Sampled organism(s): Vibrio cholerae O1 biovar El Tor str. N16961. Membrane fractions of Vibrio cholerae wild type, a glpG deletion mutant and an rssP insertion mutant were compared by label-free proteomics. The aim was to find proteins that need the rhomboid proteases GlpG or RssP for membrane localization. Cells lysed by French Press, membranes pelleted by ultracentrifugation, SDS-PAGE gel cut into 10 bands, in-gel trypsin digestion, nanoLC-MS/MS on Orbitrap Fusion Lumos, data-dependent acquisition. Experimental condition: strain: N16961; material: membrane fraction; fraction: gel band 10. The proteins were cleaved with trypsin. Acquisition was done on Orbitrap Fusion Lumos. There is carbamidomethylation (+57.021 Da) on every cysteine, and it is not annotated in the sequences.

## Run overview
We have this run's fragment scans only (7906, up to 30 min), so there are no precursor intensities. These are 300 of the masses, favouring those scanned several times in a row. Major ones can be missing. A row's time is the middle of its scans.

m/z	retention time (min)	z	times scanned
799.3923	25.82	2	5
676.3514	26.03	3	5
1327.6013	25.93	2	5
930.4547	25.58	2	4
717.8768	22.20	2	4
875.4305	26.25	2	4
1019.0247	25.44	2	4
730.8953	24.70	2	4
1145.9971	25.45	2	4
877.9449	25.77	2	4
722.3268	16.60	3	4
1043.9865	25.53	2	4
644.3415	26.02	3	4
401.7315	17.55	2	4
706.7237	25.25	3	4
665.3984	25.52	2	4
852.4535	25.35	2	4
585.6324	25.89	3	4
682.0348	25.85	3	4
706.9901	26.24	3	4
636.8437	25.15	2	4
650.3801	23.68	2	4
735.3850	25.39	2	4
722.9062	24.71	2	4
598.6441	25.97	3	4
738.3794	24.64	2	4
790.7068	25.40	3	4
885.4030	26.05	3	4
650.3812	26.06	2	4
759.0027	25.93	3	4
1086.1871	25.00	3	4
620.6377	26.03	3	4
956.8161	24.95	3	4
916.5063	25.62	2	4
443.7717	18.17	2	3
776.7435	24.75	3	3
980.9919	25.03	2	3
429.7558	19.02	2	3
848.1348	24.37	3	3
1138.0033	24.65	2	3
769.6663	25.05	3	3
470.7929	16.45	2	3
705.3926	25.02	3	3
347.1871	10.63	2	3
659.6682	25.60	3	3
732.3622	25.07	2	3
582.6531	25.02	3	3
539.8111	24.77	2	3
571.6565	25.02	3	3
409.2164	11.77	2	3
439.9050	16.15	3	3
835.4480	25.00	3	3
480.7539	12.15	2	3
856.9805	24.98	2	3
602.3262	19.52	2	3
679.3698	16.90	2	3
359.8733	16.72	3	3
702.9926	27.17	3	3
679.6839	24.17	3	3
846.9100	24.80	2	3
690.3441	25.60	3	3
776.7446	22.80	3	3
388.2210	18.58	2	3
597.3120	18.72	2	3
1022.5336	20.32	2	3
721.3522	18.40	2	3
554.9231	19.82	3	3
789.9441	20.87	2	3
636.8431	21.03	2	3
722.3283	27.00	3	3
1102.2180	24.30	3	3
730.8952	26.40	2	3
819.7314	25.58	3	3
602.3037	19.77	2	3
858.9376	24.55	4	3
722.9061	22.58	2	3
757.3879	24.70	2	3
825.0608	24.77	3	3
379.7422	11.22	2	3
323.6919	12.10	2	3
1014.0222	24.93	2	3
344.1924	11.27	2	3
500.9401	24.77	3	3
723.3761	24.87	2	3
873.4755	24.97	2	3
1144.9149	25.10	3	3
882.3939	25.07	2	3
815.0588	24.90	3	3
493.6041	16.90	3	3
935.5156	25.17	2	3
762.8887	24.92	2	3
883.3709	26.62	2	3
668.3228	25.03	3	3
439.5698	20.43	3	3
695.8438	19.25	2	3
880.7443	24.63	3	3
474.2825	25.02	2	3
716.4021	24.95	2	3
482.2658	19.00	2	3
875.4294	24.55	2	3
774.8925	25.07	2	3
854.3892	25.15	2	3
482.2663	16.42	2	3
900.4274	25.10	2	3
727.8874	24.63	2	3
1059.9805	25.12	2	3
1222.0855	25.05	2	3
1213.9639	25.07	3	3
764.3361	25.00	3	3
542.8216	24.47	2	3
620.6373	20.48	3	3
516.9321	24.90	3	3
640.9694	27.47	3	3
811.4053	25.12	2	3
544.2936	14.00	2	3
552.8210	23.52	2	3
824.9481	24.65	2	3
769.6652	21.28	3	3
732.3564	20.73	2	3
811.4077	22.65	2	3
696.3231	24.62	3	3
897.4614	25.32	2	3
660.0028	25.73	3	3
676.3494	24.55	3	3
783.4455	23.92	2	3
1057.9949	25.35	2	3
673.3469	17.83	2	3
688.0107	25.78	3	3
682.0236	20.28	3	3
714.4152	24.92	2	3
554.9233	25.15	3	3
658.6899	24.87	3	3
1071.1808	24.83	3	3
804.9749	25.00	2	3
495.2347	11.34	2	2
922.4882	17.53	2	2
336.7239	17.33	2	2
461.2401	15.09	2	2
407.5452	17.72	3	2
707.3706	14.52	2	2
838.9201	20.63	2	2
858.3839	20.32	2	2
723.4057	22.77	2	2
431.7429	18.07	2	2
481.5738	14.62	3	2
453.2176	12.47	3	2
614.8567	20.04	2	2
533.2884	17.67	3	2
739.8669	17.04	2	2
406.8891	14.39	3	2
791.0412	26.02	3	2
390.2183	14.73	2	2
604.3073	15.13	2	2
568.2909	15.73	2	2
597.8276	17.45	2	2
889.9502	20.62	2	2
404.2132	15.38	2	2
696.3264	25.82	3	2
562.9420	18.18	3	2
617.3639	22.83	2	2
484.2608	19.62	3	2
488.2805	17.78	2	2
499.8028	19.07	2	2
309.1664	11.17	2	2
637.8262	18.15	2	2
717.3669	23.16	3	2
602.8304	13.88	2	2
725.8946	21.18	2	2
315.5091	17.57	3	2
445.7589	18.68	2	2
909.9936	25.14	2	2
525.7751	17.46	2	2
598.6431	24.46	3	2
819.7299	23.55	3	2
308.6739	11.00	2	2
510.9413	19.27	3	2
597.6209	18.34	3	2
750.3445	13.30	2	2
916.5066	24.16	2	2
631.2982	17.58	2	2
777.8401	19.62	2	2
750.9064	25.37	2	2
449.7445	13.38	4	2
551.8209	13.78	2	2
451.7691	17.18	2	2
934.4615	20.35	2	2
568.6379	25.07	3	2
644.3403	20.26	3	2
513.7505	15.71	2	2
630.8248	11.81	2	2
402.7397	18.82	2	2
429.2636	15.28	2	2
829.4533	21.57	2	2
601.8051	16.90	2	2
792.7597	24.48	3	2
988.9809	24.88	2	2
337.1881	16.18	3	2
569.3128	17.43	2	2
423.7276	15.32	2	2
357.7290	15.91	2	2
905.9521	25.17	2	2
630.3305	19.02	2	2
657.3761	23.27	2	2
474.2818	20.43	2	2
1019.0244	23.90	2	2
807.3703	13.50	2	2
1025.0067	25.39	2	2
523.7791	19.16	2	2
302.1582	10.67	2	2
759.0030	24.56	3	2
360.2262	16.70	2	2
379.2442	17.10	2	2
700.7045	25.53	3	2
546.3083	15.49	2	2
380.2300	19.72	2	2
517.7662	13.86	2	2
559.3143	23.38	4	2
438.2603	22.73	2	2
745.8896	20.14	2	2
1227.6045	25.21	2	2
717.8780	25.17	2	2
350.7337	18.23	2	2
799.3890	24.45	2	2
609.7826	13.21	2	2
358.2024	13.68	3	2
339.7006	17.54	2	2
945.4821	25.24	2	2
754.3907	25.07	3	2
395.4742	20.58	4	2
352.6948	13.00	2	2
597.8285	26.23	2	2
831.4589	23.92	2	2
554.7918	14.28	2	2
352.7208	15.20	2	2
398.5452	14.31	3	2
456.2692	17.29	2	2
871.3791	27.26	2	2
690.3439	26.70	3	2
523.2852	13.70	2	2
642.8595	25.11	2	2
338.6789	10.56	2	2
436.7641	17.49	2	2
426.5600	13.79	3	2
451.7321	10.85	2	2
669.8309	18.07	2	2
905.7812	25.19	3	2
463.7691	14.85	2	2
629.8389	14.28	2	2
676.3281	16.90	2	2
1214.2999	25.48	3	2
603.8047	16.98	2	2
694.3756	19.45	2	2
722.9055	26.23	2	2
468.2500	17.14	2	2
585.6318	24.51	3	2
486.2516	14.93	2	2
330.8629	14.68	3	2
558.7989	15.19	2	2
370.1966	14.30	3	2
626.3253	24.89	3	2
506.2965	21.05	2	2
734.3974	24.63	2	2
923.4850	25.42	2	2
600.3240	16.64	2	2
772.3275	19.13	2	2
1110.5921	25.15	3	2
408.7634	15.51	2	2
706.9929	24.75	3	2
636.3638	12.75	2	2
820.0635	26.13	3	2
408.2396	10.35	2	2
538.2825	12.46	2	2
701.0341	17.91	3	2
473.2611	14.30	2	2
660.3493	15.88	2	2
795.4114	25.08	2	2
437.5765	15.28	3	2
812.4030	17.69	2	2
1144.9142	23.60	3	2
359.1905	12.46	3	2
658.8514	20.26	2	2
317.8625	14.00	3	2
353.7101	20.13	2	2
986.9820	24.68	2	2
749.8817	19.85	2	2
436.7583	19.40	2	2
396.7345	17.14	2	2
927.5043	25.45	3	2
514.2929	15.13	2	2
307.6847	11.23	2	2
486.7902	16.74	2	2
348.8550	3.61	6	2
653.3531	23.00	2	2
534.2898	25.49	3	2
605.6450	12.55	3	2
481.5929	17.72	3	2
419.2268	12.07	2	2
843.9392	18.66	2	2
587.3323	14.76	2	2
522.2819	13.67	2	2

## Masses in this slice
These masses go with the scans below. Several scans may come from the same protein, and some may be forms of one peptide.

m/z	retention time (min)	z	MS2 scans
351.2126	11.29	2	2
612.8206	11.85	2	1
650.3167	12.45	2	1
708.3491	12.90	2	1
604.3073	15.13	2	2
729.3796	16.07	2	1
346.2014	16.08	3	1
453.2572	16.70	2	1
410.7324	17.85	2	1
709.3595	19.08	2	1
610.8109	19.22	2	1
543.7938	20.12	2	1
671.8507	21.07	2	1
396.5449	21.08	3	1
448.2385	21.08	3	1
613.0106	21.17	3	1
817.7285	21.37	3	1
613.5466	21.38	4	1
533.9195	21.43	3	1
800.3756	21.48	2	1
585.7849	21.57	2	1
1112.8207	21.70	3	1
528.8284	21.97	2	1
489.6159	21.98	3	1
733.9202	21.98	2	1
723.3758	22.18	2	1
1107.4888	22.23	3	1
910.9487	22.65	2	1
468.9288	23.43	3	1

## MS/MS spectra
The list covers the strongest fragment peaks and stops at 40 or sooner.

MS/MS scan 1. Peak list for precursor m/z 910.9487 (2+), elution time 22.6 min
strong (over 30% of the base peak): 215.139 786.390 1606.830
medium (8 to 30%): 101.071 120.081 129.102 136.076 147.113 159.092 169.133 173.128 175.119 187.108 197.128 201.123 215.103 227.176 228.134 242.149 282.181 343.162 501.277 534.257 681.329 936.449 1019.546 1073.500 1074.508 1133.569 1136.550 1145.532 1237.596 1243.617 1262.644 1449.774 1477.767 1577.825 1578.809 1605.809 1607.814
Best candidate: DVQLQTPMQVFSQDGK, 90%
Source protein: Penicillin-binding protein 1A (mrcA, Q9KNU5)
Peak identities: 147.113 = y(1), 534.257 = y(5), 681.329 = y(6), 1136.550 = y(10), 1237.596 = y(11), 1606.830 = y(14), 215.103 = b(2), 343.162 = b(3), 129.102 = y(1)-H2O, 187.108 = a(2), 101.071 = Imm-Q, 120.081 = Imm-F

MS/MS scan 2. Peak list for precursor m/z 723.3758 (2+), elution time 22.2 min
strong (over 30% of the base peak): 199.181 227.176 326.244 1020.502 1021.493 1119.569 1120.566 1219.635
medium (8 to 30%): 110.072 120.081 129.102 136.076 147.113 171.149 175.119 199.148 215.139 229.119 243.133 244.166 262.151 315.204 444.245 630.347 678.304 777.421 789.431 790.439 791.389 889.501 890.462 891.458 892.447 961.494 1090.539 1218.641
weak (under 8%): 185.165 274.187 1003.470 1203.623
Best candidate: ELIEAVIATEDSR, 98%
Source protein: Penicillin-binding protein 1A (mrcA, Q9KNU5)
Peak identities: 175.119 = y(1), 262.151 = y(2), 678.304 = y(6), 791.389 = y(7), 890.462 = y(8), 961.494 = y(9), 1090.539 = y(10), 1203.623 = y(11), 243.133 = b(2), 215.139 = a(2)
Probable co-eluting peptide: LIVVENFSVEAPK/2 at m/z 722.90, with 147.113 = y(1), 227.176 = b(2), 244.166 = y(2), 315.204 = y(3), 326.244 = b(3), 444.245 = y(4), 630.347 = y(6), 891.458 = y(8), 1020.502 = y(9), 1119.569 = y(10), 1218.641 = y(11)

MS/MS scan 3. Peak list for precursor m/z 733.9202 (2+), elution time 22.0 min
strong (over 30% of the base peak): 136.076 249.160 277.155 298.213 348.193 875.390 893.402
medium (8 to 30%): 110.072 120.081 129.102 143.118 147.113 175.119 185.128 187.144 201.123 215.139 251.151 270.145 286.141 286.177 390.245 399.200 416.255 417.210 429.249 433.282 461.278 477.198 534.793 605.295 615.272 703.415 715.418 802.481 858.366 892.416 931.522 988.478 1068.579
Best candidate: TLALHEVLSTLNR, 99%
Source protein: DUF58 domain-containing protein (VC_A0174, Q9KMZ2)
Peak identities: 175.119 = y(1), 703.415 = y(6), 802.481 = y(7), 931.522 = y(8), 1068.579 = y(9), 534.793 = y(9)++, 215.139 = b(2), 286.177 = b(3), 187.144 = a(2), 110.072 = Imm-H

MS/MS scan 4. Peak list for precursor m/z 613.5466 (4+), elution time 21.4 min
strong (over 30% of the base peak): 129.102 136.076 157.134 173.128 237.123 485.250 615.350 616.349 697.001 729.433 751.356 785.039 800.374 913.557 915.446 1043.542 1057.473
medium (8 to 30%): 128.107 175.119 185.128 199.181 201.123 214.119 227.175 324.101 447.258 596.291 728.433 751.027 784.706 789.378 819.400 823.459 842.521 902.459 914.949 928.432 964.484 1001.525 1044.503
Best candidate: VTYCVTKDGEKIEQWEYFR, 99%
Source protein: Hemolysin (VC_A0594, B1B1N2)
Peak identities: 175.119 = y(1), 485.250 = y(3), 800.374 = y(5), 928.432 = y(6), 1057.473 = y(7), 914.949 = y(14)++, 964.484 = y(15)++, 1044.503 = y(16)++, 751.027 = y(17)+++, 784.706 = y(18)+++, 201.123 = b(2), 596.291 = y(4)-H2O, 173.128 = a(2), 136.076 = Imm-Y, 751.356 = y(17)+++ M+1, 785.039 = y(18)+++ M+1, 915.446 = y(14)++ M+1

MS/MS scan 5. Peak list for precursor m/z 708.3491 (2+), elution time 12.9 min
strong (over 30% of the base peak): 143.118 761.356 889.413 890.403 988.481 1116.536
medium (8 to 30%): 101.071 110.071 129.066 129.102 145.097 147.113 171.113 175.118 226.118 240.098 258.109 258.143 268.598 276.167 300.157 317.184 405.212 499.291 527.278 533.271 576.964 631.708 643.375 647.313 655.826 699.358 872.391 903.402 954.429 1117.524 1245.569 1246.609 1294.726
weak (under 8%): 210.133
Best candidate: GIEQVQNNQETR, 99%
Source protein: DUF58 domain-containing protein (VC_A0174, Q9KMZ2)
Peak identities: 175.118 = y(1), 276.167 = y(2), 405.212 = y(3), 533.271 = y(4), 647.313 = y(5), 761.356 = y(6), 889.413 = y(7), 988.481 = y(8), 1116.536 = y(9), 1245.569 = y(10), 171.113 = b(2), 300.157 = b(3), 527.278 = b(5), 872.391 = y(7)-NH3, 143.118 = a(2), 499.291 = a(5), 240.098 = internal-EQ-H2O, 258.109 = internal-EQ, 101.071 = Imm-Q

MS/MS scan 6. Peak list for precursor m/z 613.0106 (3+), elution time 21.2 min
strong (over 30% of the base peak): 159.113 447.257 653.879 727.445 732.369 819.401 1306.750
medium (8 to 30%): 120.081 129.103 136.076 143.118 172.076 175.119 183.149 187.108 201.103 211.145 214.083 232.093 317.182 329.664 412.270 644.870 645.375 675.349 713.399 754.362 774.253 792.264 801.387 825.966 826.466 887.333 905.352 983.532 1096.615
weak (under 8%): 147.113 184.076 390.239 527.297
Best candidate: SVSSGIPLLQQLSDHKK, 45% / SVSSGIPLLQQISDHKK, 45%
Source protein: DUF58 domain-containing protein (VC_A0174, Q9KMZ2)
Peak identities under the best match: 147.113 = y(1), 412.270 = y(3), 527.297 = y(4), 983.532 = y(8), 1096.615 = y(9), 1306.750 = y(11), 653.879 = y(11)++, 825.966 = y(15)++, 187.108 = b(2), 129.103 = y(1)-H2O, 644.870 = y(11)-H2O++, 645.375 = y(11)-NH3++, 159.113 = a(2), 214.083 = internal-SSG-H2O, 232.093 = internal-SSG, 826.466 = y(15)++ M+1

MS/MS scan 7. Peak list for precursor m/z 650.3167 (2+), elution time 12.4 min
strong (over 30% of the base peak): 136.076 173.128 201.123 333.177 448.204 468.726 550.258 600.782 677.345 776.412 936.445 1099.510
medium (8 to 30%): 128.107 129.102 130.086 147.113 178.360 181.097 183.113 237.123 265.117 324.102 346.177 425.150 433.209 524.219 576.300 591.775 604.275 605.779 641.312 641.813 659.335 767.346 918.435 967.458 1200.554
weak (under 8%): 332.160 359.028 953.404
Best candidate: VTYCVTKDGEK, 99%
Source protein: Hemolysin (VC_A0594, B1B1N2)
Peak identities: 147.113 = y(1), 333.177 = y(3), 448.204 = y(4), 576.300 = y(5), 677.345 = y(6), 776.412 = y(7), 936.445 = y(8), 468.726 = y(8)++, 1099.510 = y(9), 550.258 = y(9)++, 1200.554 = y(10), 600.782 = y(10)++, 201.123 = b(2), 524.219 = b(4), 967.458 = b(8), 129.102 = y(1)-H2O, 130.086 = y(1)-NH3, 659.335 = y(6)-H2O, 918.435 = y(8)-H2O, 591.775 = y(10)-H2O++, 183.113 = b(2)-H2O, 346.177 = b(3)-H2O, 173.128 = a(2), 641.312 = precursor-H2O++, 237.123 = internal-TY-CO, 265.117 = internal-TY, 324.102 = internal-YC, 425.150 = internal-TYC, 136.076 = Imm-Y, 641.813 = precursor-H2O++ M+1

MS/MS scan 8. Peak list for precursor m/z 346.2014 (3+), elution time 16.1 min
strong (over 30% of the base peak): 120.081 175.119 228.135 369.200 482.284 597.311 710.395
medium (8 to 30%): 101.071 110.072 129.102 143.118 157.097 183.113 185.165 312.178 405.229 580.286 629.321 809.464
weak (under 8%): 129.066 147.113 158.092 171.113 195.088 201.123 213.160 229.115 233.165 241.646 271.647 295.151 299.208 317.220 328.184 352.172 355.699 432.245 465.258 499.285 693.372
Best candidate: VGAVIDLGHR, 99%
Source protein: DUF58 domain-containing protein (VC_A0174, Q9KMZ2)
Peak identities: 175.119 = y(1), 312.178 = y(2), 369.200 = y(3), 482.284 = y(4), 241.646 = y(4)++, 597.311 = y(5), 710.395 = y(6), 355.699 = y(6)++, 809.464 = y(7), 157.097 = b(2), 228.135 = b(3), 158.092 = y(1)-NH3, 295.151 = y(2)-NH3, 352.172 = y(3)-NH3, 465.258 = y(4)-NH3, 580.286 = y(5)-NH3, 693.372 = y(6)-NH3, 432.245 = y(8)-NH3++, 129.102 = a(2), 101.071 = internal-GA-CO, 129.066 = internal-GA, 143.118 = internal-AV-CO, 171.113 = internal-AV, 185.165 = internal-VI-CO, 195.088 = internal-GH, 213.160 = internal-VI, 328.184 = internal-VID, 110.072 = Imm-H

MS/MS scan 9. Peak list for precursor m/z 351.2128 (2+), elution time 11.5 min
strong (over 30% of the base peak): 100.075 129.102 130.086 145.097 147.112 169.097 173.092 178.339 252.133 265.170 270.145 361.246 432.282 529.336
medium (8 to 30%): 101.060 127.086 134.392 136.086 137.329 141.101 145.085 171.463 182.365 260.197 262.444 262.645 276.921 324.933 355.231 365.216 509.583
Best candidate: ATPATIK, 99%
Source protein: Glycine cleavage system transcriptional repressor (VC_1249, Q9KSK7)
Peak identities: 147.112 = y(1), 260.197 = y(2), 361.246 = y(3), 432.282 = y(4), 529.336 = y(5), 265.170 = y(5)++, 173.092 = b(2), 270.145 = b(3), 129.102 = y(1)-H2O, 130.086 = y(1)-NH3, 252.133 = b(3)-H2O, 145.097 = a(2), 141.101 = internal-PA-CO, 169.097 = internal-PA

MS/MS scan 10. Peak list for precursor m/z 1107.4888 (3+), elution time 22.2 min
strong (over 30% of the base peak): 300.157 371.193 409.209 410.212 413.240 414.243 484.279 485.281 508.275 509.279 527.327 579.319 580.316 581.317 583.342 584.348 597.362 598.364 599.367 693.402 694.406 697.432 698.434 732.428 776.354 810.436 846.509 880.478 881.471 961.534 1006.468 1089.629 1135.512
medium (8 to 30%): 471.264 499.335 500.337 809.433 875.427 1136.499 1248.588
Best candidate: EYTSMANPASVYCVEQGGQLEMVTENEQR, 60% / another sequence or form, 40%
Source protein: Hemolysin (VC_A0594, B1B1N2), if the peptide is right
Peak identities: 776.354 = y(6), 875.427 = y(7), 1006.468 = y(8), 1135.512 = y(9), 1248.588 = y(10)

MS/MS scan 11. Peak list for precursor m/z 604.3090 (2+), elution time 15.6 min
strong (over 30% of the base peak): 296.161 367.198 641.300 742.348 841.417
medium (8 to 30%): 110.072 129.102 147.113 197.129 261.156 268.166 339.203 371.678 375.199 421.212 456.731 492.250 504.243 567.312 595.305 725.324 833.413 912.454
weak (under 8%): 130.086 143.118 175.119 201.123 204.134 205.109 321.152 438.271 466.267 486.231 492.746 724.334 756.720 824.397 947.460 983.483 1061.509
Best candidate: [-17.0265]-QLAAVTHENGGK, 99%
Source protein: Glycine cleavage system transcriptional repressor (VC_1249, Q9KSK7)
Peak identities: 147.113 = y(1), 204.134 = y(2), 261.156 = y(3), 375.199 = y(4), 504.243 = y(5), 641.300 = y(6), 321.152 = y(6)++, 742.348 = y(7), 371.678 = y(7)++, 841.417 = y(8), 421.212 = y(8)++, 912.454 = y(9), 456.731 = y(9)++, 983.483 = y(10), 492.250 = y(10)++, 296.161 = b(3), 367.198 = b(4), 466.267 = b(5), 567.312 = b(6), 833.413 = b(8), 947.460 = b(9), 1061.509 = b(11), 129.102 = y(1)-H2O, 130.086 = y(1)-NH3, 486.231 = y(5)-H2O, 724.334 = y(7)-H2O, 725.324 = y(7)-NH3, 824.397 = y(8)-NH3, 197.129 = a(2), 268.166 = a(3), 339.203 = a(4), 438.271 = a(5), 595.305 = precursor-H2O++, 201.123 = internal-VT, 110.072 = Imm-H

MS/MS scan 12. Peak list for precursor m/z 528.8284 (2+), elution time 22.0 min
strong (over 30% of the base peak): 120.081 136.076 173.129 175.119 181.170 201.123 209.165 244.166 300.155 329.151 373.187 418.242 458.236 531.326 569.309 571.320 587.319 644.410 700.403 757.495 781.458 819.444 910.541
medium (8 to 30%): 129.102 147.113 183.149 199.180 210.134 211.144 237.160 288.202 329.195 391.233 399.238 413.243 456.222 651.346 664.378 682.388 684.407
Best candidate: ADIILLGVSR, 80% / another sequence or form, 20%
Source protein: Putative phosphoenolpyruvate synthase regulatory protein (VC_A0986, Q9KKW4), if the peptide is right
Peak identities: 175.119 = y(1), 418.242 = y(4), 531.326 = y(5), 644.410 = y(6), 757.495 = y(7), 300.155 = b(3), 413.243 = b(4)

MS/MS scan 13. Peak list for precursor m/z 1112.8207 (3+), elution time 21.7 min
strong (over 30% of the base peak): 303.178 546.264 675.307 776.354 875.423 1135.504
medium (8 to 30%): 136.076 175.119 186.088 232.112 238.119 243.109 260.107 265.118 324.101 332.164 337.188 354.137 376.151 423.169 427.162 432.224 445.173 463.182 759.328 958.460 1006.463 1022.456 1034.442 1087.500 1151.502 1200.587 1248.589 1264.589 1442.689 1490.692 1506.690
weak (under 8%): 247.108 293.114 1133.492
Best candidate: EYTSMANPASVYCVEQGGQLEM[+15.9949]VTENEQR, 70% / EYTSM[+15.9949]ANPASVYCVEQGGQLEMVTENEQR, 15%
Source protein: Hemolysin (VC_A0594, B1B1N2)
Peak identities under the best match: 175.119 = y(1), 303.178 = y(2), 432.224 = y(3), 546.264 = y(4), 675.307 = y(5), 776.354 = y(6), 875.423 = y(7), 1022.456 = y(8), 1264.589 = y(10), 1506.690 = y(13), 293.114 = b(2), 1151.502 = b(11), 759.328 = y(6)-NH3, 958.460 = y(8)-CH4SO, 1087.500 = y(9)-CH4SO, 1200.587 = y(10)-CH4SO, 1442.689 = y(13)-CH4SO, 376.151 = b(3)-H2O, 463.182 = b(4)-H2O, 1133.492 = b(11)-H2O, 265.118 = a(2), 186.088 = internal-AN, 232.112 = internal-CV-CO, 243.109 = internal-QGG, 260.107 = internal-CV, 324.101 = internal-YC, 423.169 = internal-VYC, 136.076 = Imm-Y

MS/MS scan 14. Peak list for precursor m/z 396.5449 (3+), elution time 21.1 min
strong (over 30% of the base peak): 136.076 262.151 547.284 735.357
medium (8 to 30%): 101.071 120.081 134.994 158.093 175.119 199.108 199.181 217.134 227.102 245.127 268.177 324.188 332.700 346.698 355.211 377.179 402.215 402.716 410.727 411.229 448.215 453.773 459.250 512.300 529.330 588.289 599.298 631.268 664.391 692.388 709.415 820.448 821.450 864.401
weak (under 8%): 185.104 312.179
Best candidate: LLPEFEFHR, 99%
Source protein: Putative phosphoenolpyruvate synthase regulatory protein (VC_A0986, Q9KKW4)
Peak identities: 175.119 = y(1), 312.179 = y(2), 459.250 = y(3), 588.289 = y(4), 735.357 = y(5), 864.401 = y(6), 158.093 = y(1)-NH3, 199.181 = a(2), 120.081 = Imm-F
Probable co-eluting peptide: KRPFYQIVVADSR/4 at m/z 395.47, with 262.151 = y(2), 377.179 = y(3), 448.215 = y(4), 547.284 = y(5), 692.388 = b(5), 820.448 = b(6)

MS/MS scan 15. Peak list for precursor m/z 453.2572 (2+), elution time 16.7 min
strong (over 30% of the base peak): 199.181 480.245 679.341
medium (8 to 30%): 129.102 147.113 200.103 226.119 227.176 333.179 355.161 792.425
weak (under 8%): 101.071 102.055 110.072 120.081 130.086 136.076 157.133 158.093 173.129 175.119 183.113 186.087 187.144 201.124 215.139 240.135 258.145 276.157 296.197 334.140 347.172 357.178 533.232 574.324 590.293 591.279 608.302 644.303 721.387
Best candidate: LIAQFGEK, 99%
Source protein: Penicillin-binding protein 1A (mrcA, Q9KNU5)
Peak identities: 147.113 = y(1), 276.157 = y(2), 333.179 = y(3), 480.245 = y(4), 608.302 = y(5), 679.341 = y(6), 792.425 = y(7), 227.176 = b(2), 129.102 = y(1)-H2O, 130.086 = y(1)-NH3, 258.145 = y(2)-H2O, 590.293 = y(5)-H2O, 591.279 = y(5)-NH3, 199.181 = a(2), 200.103 = internal-AQ, 334.140 = internal-FGE, 347.172 = internal-AQF, 101.071 = Imm-Q, 102.055 = Imm-E, 120.081 = Imm-F

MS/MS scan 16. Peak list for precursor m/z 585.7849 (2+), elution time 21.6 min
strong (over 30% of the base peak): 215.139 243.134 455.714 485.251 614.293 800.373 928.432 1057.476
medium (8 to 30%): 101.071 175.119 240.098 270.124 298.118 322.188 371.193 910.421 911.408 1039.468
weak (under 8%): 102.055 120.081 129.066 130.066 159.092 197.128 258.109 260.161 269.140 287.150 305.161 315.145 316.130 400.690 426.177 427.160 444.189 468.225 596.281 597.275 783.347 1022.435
Against scan 4, this peptide measures about 1280.60 Da lighter. Shared peaks include that scan's y(1), y(3), y(5), y(6) and y(7).
Best candidate: IEQWEYFR, 99%
Source protein: Hemolysin (VC_A0594, B1B1N2)
Peak identities: 175.119 = y(1), 322.188 = y(2), 485.251 = y(3), 614.293 = y(4), 800.373 = y(5), 400.690 = y(5)++, 928.432 = y(6), 1057.476 = y(7), 243.134 = b(2), 371.193 = b(3), 305.161 = y(2)-NH3, 468.225 = y(3)-NH3, 596.281 = y(4)-H2O, 783.347 = y(5)-NH3, 910.421 = y(6)-H2O, 911.408 = y(6)-NH3, 455.714 = y(6)-H2O++, 1039.468 = y(7)-H2O, 215.139 = a(2), 240.098 = internal-EQ-H2O, 258.109 = internal-EQ, 287.150 = internal-QW-CO, 298.118 = internal-WE-H2O, 315.145 = internal-QW, 316.130 = internal-WE, 426.177 = internal-EQW-H2O, 444.189 = internal-EQW, 101.071 = Imm-Q, 102.055 = Imm-E, 120.081 = Imm-F, 159.092 = Imm-W

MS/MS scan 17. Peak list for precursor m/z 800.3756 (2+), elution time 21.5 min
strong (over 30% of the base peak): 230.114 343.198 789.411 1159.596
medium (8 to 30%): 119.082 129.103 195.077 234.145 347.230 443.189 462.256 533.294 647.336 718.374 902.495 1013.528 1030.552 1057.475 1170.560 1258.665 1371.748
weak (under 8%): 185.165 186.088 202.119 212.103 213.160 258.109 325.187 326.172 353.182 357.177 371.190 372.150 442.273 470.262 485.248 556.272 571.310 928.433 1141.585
Compared with scan 16, this peptide measures about 429.18 Da heavier. Recurring here: scan 16's y(3), y(6) and y(7).
Best candidate: DGEKIEQWEYFR, 90%
Source protein: Hemolysin (VC_A0594, B1B1N2)
Peak identities: 485.248 = y(3), 928.433 = y(6), 1057.475 = y(7), 1170.560 = y(8)
Probable co-eluting peptide: TQLVEQIAANADISK/2 at m/z 800.93, with 230.114 = b(2), 234.145 = y(2), 343.198 = b(3), 347.230 = y(3), 462.256 = y(4), 533.294 = y(5), 571.310 = b(5), 647.336 = y(6), 718.374 = y(7), 789.411 = y(8), 902.495 = y(9), 1030.552 = y(10), 1159.596 = y(11), 1258.665 = y(12), 1371.748 = y(13)

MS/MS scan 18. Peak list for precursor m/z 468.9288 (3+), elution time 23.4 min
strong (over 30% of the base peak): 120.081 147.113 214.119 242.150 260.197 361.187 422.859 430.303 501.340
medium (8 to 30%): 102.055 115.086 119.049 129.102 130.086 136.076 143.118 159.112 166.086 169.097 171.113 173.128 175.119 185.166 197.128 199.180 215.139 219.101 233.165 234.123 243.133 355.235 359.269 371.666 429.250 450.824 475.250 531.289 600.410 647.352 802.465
Best candidate: VNFIEDSVAAVIK, 99%
Source protein: Glycine cleavage system transcriptional repressor (VC_1249, Q9KSK7)
Peak identities: 147.113 = y(1), 260.197 = y(2), 359.269 = y(3), 430.303 = y(4), 501.340 = y(5), 600.410 = y(6), 802.465 = y(8), 214.119 = b(2), 361.187 = b(3), 129.102 = y(1)-H2O, 130.086 = y(1)-NH3, 143.118 = internal-VA-CO, 171.113 = internal-VA, 215.139 = internal-IE-CO, 242.150 = internal-VAA, 243.133 = internal-IE, 355.235 = internal-AAVI, 102.055 = Imm-E, 120.081 = Imm-F

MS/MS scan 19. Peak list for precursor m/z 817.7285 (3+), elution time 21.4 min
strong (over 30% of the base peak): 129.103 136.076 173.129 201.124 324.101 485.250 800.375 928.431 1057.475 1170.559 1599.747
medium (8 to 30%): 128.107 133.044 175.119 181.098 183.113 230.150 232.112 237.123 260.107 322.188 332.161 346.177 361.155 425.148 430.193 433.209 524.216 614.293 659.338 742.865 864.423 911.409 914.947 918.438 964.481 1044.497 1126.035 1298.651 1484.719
Same neutral mass as scan 4, at another charge and at about the same time. Shared peaks include that scan's y(1), y(3), y(5), y(6), y(7), y(14)++, y(15)++ and y(16)++.
Best candidate: VTYCVTKDGEKIEQWEYFR, 99%
Source protein: Hemolysin (VC_A0594, B1B1N2)
Peak identities: 175.119 = y(1), 322.188 = y(2), 485.250 = y(3), 614.293 = y(4), 800.375 = y(5), 928.431 = y(6), 1057.475 = y(7), 1170.559 = y(8), 1298.651 = y(9), 1484.719 = y(11), 742.865 = y(11)++, 1599.747 = y(12), 864.423 = y(13)++, 914.947 = y(14)++, 964.481 = y(15)++, 1044.497 = y(16)++, 1126.035 = y(17)++, 201.124 = b(2), 524.216 = b(4), 911.409 = y(6)-NH3, 183.113 = b(2)-H2O, 346.177 = b(3)-H2O, 173.129 = a(2), 230.150 = internal-TK, 232.112 = internal-CV-CO, 260.107 = internal-CV, 324.101 = internal-YC, 361.155 = internal-CVT, 425.148 = internal-TYC, 430.193 = internal-KDGE, 133.044 = Imm-C(cam), 136.076 = Imm-Y

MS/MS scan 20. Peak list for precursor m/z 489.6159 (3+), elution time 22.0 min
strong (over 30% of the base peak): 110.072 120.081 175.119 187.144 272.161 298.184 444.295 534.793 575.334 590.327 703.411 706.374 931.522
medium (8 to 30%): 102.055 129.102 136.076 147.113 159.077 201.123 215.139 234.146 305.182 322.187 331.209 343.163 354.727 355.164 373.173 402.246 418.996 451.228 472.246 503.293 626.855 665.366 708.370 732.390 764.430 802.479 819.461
The same neutral mass as scan 3, at another charge and at about the same time. Recurring here: that scan's b(2), y(1), y(6), y(7), y(8) and y(9)++.
Best candidate: TLALHEVLSTLNR, 99%
Source protein: DUF58 domain-containing protein (VC_A0174, Q9KMZ2)
Peak identities: 175.119 = y(1), 402.246 = y(3), 503.293 = y(4), 590.327 = y(5), 703.411 = y(6), 802.479 = y(7), 931.522 = y(8), 534.793 = y(9)++, 626.855 = y(11)++, 215.139 = b(2), 665.366 = b(6), 764.430 = b(7), 187.144 = a(2), 201.123 = internal-LS, 322.187 = internal-ALH, 451.228 = internal-ALHE, 102.055 = Imm-E, 110.072 = Imm-H

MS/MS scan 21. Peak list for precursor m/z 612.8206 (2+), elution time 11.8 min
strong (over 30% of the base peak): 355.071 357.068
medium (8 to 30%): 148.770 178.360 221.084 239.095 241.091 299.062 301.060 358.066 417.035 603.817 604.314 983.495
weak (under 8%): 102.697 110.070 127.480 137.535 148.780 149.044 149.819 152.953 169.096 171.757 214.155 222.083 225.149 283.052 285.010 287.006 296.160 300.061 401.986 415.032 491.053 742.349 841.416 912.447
Relative to scan 11, this peptide measures about 17.02 Da heavier. The peaks in common include that scan's y(7), y(8), y(9) and y(10).
Best candidate: QLAAVTHENGGK, 90%
Source protein: Glycine cleavage system transcriptional repressor (VC_1249, Q9KSK7)
Peak identities: 742.349 = y(7), 841.416 = y(8), 912.447 = y(9), 983.495 = y(10), 296.160 = b(3)-NH3, 214.155 = a(2), 603.817 = precursor-H2O++, 604.314 = precursor-NH3++, 110.070 = Imm-H

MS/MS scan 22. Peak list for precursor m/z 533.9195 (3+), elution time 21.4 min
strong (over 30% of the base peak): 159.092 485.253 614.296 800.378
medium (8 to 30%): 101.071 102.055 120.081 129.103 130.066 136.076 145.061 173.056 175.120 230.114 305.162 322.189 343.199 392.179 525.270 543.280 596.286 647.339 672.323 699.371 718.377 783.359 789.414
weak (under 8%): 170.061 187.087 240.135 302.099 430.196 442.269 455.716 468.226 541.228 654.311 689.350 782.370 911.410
Relative to scan 16, the neutral mass is about 429.18 Da heavier. The peaks in common include scan 16's y(1), y(2), y(3) and y(4). Moved by the same mass: scan 16's b(2) to 672.323 (b(6) here), b(3) to 800.378 (b(7) here).
Best candidate: DGEKIEQWEYFR, 99%
Source protein: Hemolysin (VC_A0594, B1B1N2)
Peak identities: 175.120 = y(1), 322.189 = y(2), 485.253 = y(3), 614.296 = y(4), 173.056 = b(2), 302.099 = b(3), 430.196 = b(4), 543.280 = b(5), 672.323 = b(6), 800.378 = b(7), 305.162 = y(2)-NH3, 468.226 = y(3)-NH3, 596.286 = y(4)-H2O, 911.410 = y(6)-NH3, 455.716 = y(6)-H2O++, 525.270 = b(5)-H2O, 654.311 = b(6)-H2O, 782.370 = b(7)-H2O, 783.359 = b(7)-NH3, 392.179 = b(7)-NH3++, 145.061 = a(2), 101.071 = Imm-Q, 102.055 = Imm-E, 120.081 = Imm-F, 136.076 = Imm-Y, 159.092 = Imm-W
Probable co-eluting peptide: TQLVEQIAANADISK/3 at m/z 534.29, with 230.114 = b(2), 343.199 = b(3), 442.269 = b(4), 647.339 = y(6), 699.371 = b(6), 718.377 = y(7), 789.414 = y(8)

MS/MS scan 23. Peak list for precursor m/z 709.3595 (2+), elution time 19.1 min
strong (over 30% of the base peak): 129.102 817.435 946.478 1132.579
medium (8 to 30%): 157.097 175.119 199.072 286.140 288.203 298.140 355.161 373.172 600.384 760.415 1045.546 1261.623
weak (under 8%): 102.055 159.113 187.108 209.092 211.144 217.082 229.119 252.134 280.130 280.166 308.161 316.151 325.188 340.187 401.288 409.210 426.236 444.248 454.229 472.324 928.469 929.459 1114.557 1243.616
Best candidate: GVESVEGCQALLR, 99%
Source protein: Trp repressor-binding protein (VC_2166, Q9KQ38)
Peak identities: 175.119 = y(1), 288.203 = y(2), 401.288 = y(3), 472.324 = y(4), 600.384 = y(5), 760.415 = y(6), 817.435 = y(7), 946.478 = y(8), 1045.546 = y(9), 1132.579 = y(10), 1261.623 = y(11), 157.097 = b(2), 286.140 = b(3), 373.172 = b(4), 928.469 = y(8)-H2O, 929.459 = y(8)-NH3, 355.161 = b(4)-H2O, 454.229 = b(5)-H2O, 129.102 = a(2), 159.113 = internal-SV-CO, 187.108 = internal-SV, 199.072 = internal-ES-H2O, 217.082 = internal-ES, 229.119 = internal-VE, 298.140 = internal-VES-H2O, 316.151 = internal-VES, 102.055 = Imm-E

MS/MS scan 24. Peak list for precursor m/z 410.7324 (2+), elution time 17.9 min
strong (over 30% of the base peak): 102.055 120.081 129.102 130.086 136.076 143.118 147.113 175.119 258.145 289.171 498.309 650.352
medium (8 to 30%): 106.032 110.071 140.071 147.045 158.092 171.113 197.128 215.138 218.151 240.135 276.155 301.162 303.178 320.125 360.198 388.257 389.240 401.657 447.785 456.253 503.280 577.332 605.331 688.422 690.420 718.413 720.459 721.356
Best candidate: AVFDGLAK, 85% / LGFQVEK, 5%
Source protein: Pyridoxine 5'-phosphate synthase (pdxJ, Q9KPB5) (or a close relative)
Peak identities under the best match: 147.113 = y(1), 218.151 = y(2), 388.257 = y(4), 503.280 = y(5), 650.352 = y(6), 171.113 = b(2), 129.102 = y(1)-H2O, 130.086 = y(1)-NH3, 143.118 = a(2), 320.125 = internal-FDG, 120.081 = Imm-F

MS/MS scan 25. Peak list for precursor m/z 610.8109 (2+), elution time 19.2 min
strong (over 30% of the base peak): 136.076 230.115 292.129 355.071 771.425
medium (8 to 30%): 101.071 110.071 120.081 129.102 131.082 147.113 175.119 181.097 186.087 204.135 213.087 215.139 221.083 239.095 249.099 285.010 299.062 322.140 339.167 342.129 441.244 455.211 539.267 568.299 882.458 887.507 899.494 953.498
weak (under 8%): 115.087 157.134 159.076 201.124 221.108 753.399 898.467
Best candidate: SAYQPEDLIGK, 99%
Source protein: Methionine--tRNA ligase (metG, Q9KT69)
Peak identities: 147.113 = y(1), 204.135 = y(2), 771.425 = y(7), 159.076 = b(2), 322.140 = b(3), 129.102 = y(1)-H2O, 882.458 = y(8)-NH3, 441.244 = y(8)-H2O++, 131.082 = a(2), 342.129 = internal-PED, 455.211 = internal-PEDL, 568.299 = internal-PEDLI, 101.071 = Imm-Q, 136.076 = Imm-Y

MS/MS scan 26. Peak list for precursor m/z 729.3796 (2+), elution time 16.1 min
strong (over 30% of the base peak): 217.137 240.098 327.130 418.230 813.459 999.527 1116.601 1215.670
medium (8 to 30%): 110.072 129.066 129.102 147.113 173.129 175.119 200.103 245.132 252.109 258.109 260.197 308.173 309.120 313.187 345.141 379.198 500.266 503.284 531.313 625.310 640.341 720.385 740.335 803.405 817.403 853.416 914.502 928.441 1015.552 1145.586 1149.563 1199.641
Best candidate: QAITVQGNDLPSSK, 90%
Source protein: Histidine biosynthesis bifunctional protein HisB (hisB, Q9KSX1)
Peak identities: 147.113 = y(1), 418.230 = y(4), 531.313 = y(5), 817.403 = y(8), 1145.586 = y(11), 200.103 = b(2), 313.187 = b(3), 129.102 = y(1)-H2O, 928.441 = y(9)-NH3, 720.385 = precursor-H2O++
Probable co-eluting peptide: EQSLPVYHQDLK/2 at m/z 728.87, with 258.109 = b(2), 260.197 = y(2), 345.141 = b(3), 503.284 = y(4), 640.341 = y(5), 803.405 = y(6), 999.527 = y(8), 1199.641 = y(10)

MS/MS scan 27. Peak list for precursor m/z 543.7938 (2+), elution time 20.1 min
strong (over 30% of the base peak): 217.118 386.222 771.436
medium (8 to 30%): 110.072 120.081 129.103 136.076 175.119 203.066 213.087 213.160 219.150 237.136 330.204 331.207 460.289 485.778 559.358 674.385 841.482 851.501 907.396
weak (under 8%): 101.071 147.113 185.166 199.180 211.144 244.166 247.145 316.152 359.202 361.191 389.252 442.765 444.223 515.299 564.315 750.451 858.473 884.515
Best candidate: SDLPDVATLR, 99%
Source protein: Penicillin-binding protein 1A (mrcA, Q9KNU5)
Peak identities: 175.119 = y(1), 389.252 = y(3), 460.289 = y(4), 559.358 = y(5), 674.385 = y(6), 771.436 = y(7), 386.222 = y(7)++, 884.515 = y(8), 442.765 = y(8)++, 203.066 = b(2), 316.152 = b(3), 211.144 = internal-LP, 213.087 = internal-PD

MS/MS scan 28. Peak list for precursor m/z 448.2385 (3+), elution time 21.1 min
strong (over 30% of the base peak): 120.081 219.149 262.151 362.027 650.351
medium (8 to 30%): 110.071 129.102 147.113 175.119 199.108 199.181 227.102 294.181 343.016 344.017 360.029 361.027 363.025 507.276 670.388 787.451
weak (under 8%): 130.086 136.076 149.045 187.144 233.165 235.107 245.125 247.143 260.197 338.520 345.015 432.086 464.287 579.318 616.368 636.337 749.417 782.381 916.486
Best candidate: ESLPETFAHLAK, 90%
Source protein: Tellurite resistance protein-related protein (VC_0813, Q9KTS5)
Peak identities: 147.113 = y(1), 787.451 = y(7), 916.486 = y(8), 507.276 = y(9)++, 338.520 = y(9)+++, 129.102 = y(1)-H2O, 130.086 = y(1)-NH3, 110.071 = Imm-H, 120.081 = Imm-F

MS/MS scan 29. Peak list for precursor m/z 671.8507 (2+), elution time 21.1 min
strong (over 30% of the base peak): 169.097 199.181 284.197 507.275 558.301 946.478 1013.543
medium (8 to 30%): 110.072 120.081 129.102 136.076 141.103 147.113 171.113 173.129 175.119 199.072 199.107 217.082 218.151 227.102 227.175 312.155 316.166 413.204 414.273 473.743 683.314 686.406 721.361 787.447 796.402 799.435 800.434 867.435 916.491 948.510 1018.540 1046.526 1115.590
The same neutral mass as scan 28, at another charge and at about the same time. The peaks in common include scan 28's y(1), y(7), y(8) and y(9)++.
Best candidate: ESLPETFAHLAK, 99%
Source protein: Tellurite resistance protein-related protein (VC_0813, Q9KTS5)
Peak identities: 147.113 = y(1), 218.151 = y(2), 686.406 = y(6), 787.447 = y(7), 916.491 = y(8), 1013.543 = y(9), 507.275 = y(9)++, 217.082 = b(2), 129.102 = y(1)-H2O, 199.072 = b(2)-H2O, 312.155 = b(3)-H2O, 683.314 = internal-PETFAH, 110.072 = Imm-H, 120.081 = Imm-F

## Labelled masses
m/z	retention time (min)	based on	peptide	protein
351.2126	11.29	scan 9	ATPATIK	Glycine cleavage system transcriptional repressor (Q9KSK7)
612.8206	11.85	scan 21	QLAAVTHENGGK	Glycine cleavage system transcriptional repressor (Q9KSK7)
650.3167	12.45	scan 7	VTYCVTKDGEK	Hemolysin (B1B1N2)
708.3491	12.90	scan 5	GIEQVQNNQETR	DUF58 domain-containing protein (Q9KMZ2)
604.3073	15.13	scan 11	[-17.0265]-QLAAVTHENGGK	Glycine cleavage system transcriptional repressor (Q9KSK7)
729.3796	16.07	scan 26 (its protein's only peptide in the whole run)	QAITVQGNDLPSSK	hisB (rests on one peptide)
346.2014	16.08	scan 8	VGAVIDLGHR	DUF58 domain-containing protein (Q9KMZ2)
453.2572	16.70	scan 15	LIAQFGEK	mrcA
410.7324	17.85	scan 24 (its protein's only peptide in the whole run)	AVFDGLAK	pdxJ (or a close relative) (rests on one peptide)
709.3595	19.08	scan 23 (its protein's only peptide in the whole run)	GVESVEGCQALLR	Trp repressor-binding protein (Q9KQ38) (rests on one peptide)
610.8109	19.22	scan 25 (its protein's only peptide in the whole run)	SAYQPEDLIGK	metG (rests on one peptide)
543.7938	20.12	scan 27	SDLPDVATLR	mrcA
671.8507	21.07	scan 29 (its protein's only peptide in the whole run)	ESLPETFAHLAK	Tellurite resistance protein-related protein (Q9KTS5) (rests on one peptide)
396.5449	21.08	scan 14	LLPEFEFHR	VC_A0986
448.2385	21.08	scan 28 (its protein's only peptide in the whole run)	ESLPETFAHLAK	Tellurite resistance protein-related protein (Q9KTS5) (rests on one peptide)
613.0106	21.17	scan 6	SVSSGIPLLQQLSDHKK (I or L uncertain)	DUF58 domain-containing protein (Q9KMZ2)
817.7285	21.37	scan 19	VTYCVTKDGEKIEQWEYFR	Hemolysin (B1B1N2)
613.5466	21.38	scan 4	VTYCVTKDGEKIEQWEYFR	Hemolysin (B1B1N2)
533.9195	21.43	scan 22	DGEKIEQWEYFR	Hemolysin (B1B1N2)
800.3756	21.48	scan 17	DGEKIEQWEYFR	Hemolysin (B1B1N2)
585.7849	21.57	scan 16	IEQWEYFR	Hemolysin (B1B1N2)
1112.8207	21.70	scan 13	EYTSMANPASVYCVEQGGQLEM[+15.9949]VTENEQR (site uncertain)	Hemolysin (B1B1N2)
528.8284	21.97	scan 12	ADIILLGVSR (uncertain)	VC_A0986, if the peptide is right
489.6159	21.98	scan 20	TLALHEVLSTLNR	DUF58 domain-containing protein (Q9KMZ2)
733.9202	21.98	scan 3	TLALHEVLSTLNR	DUF58 domain-containing protein (Q9KMZ2)
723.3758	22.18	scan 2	ELIEAVIATEDSR	mrcA
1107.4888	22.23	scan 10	EYTSMANPASVYCVEQGGQLEMVTENEQR (uncertain)	Hemolysin (B1B1N2), if the peptide is right
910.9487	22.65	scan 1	DVQLQTPMQVFSQDGK	mrcA
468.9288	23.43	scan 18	VNFIEDSVAAVIK	Glycine cleavage system transcriptional repressor (Q9KSK7)

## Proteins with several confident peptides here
- Scans 1, 2, 15 and 27: 4 peptides of Penicillin-binding protein 1A (mrcA, Q9KNU5). These scans cover residues 31-64 and 77-89 of its 825 residues.
- Scans 3, 5, 6, 8 and 20: 4 peptides of DUF58 domain-containing protein (VC_A0174, Q9KMZ2). These scans cover residues 137-146, 182-194, 247-258 and 295-311 of its 311 residues.
- Scans 4, 7, 13, 16, 17, 19 and 22: 5 peptides of Hemolysin (VC_A0594, B1B1N2). These scans cover residues 40-87 of its 93 residues. Scan 10 may belong here too.
- Scans 9, 11, 18 and 21: 3 peptides of Glycine cleavage system transcriptional repressor (VC_1249, Q9KSK7). These scans cover residues 13-31 and 37-49 of its 170 residues.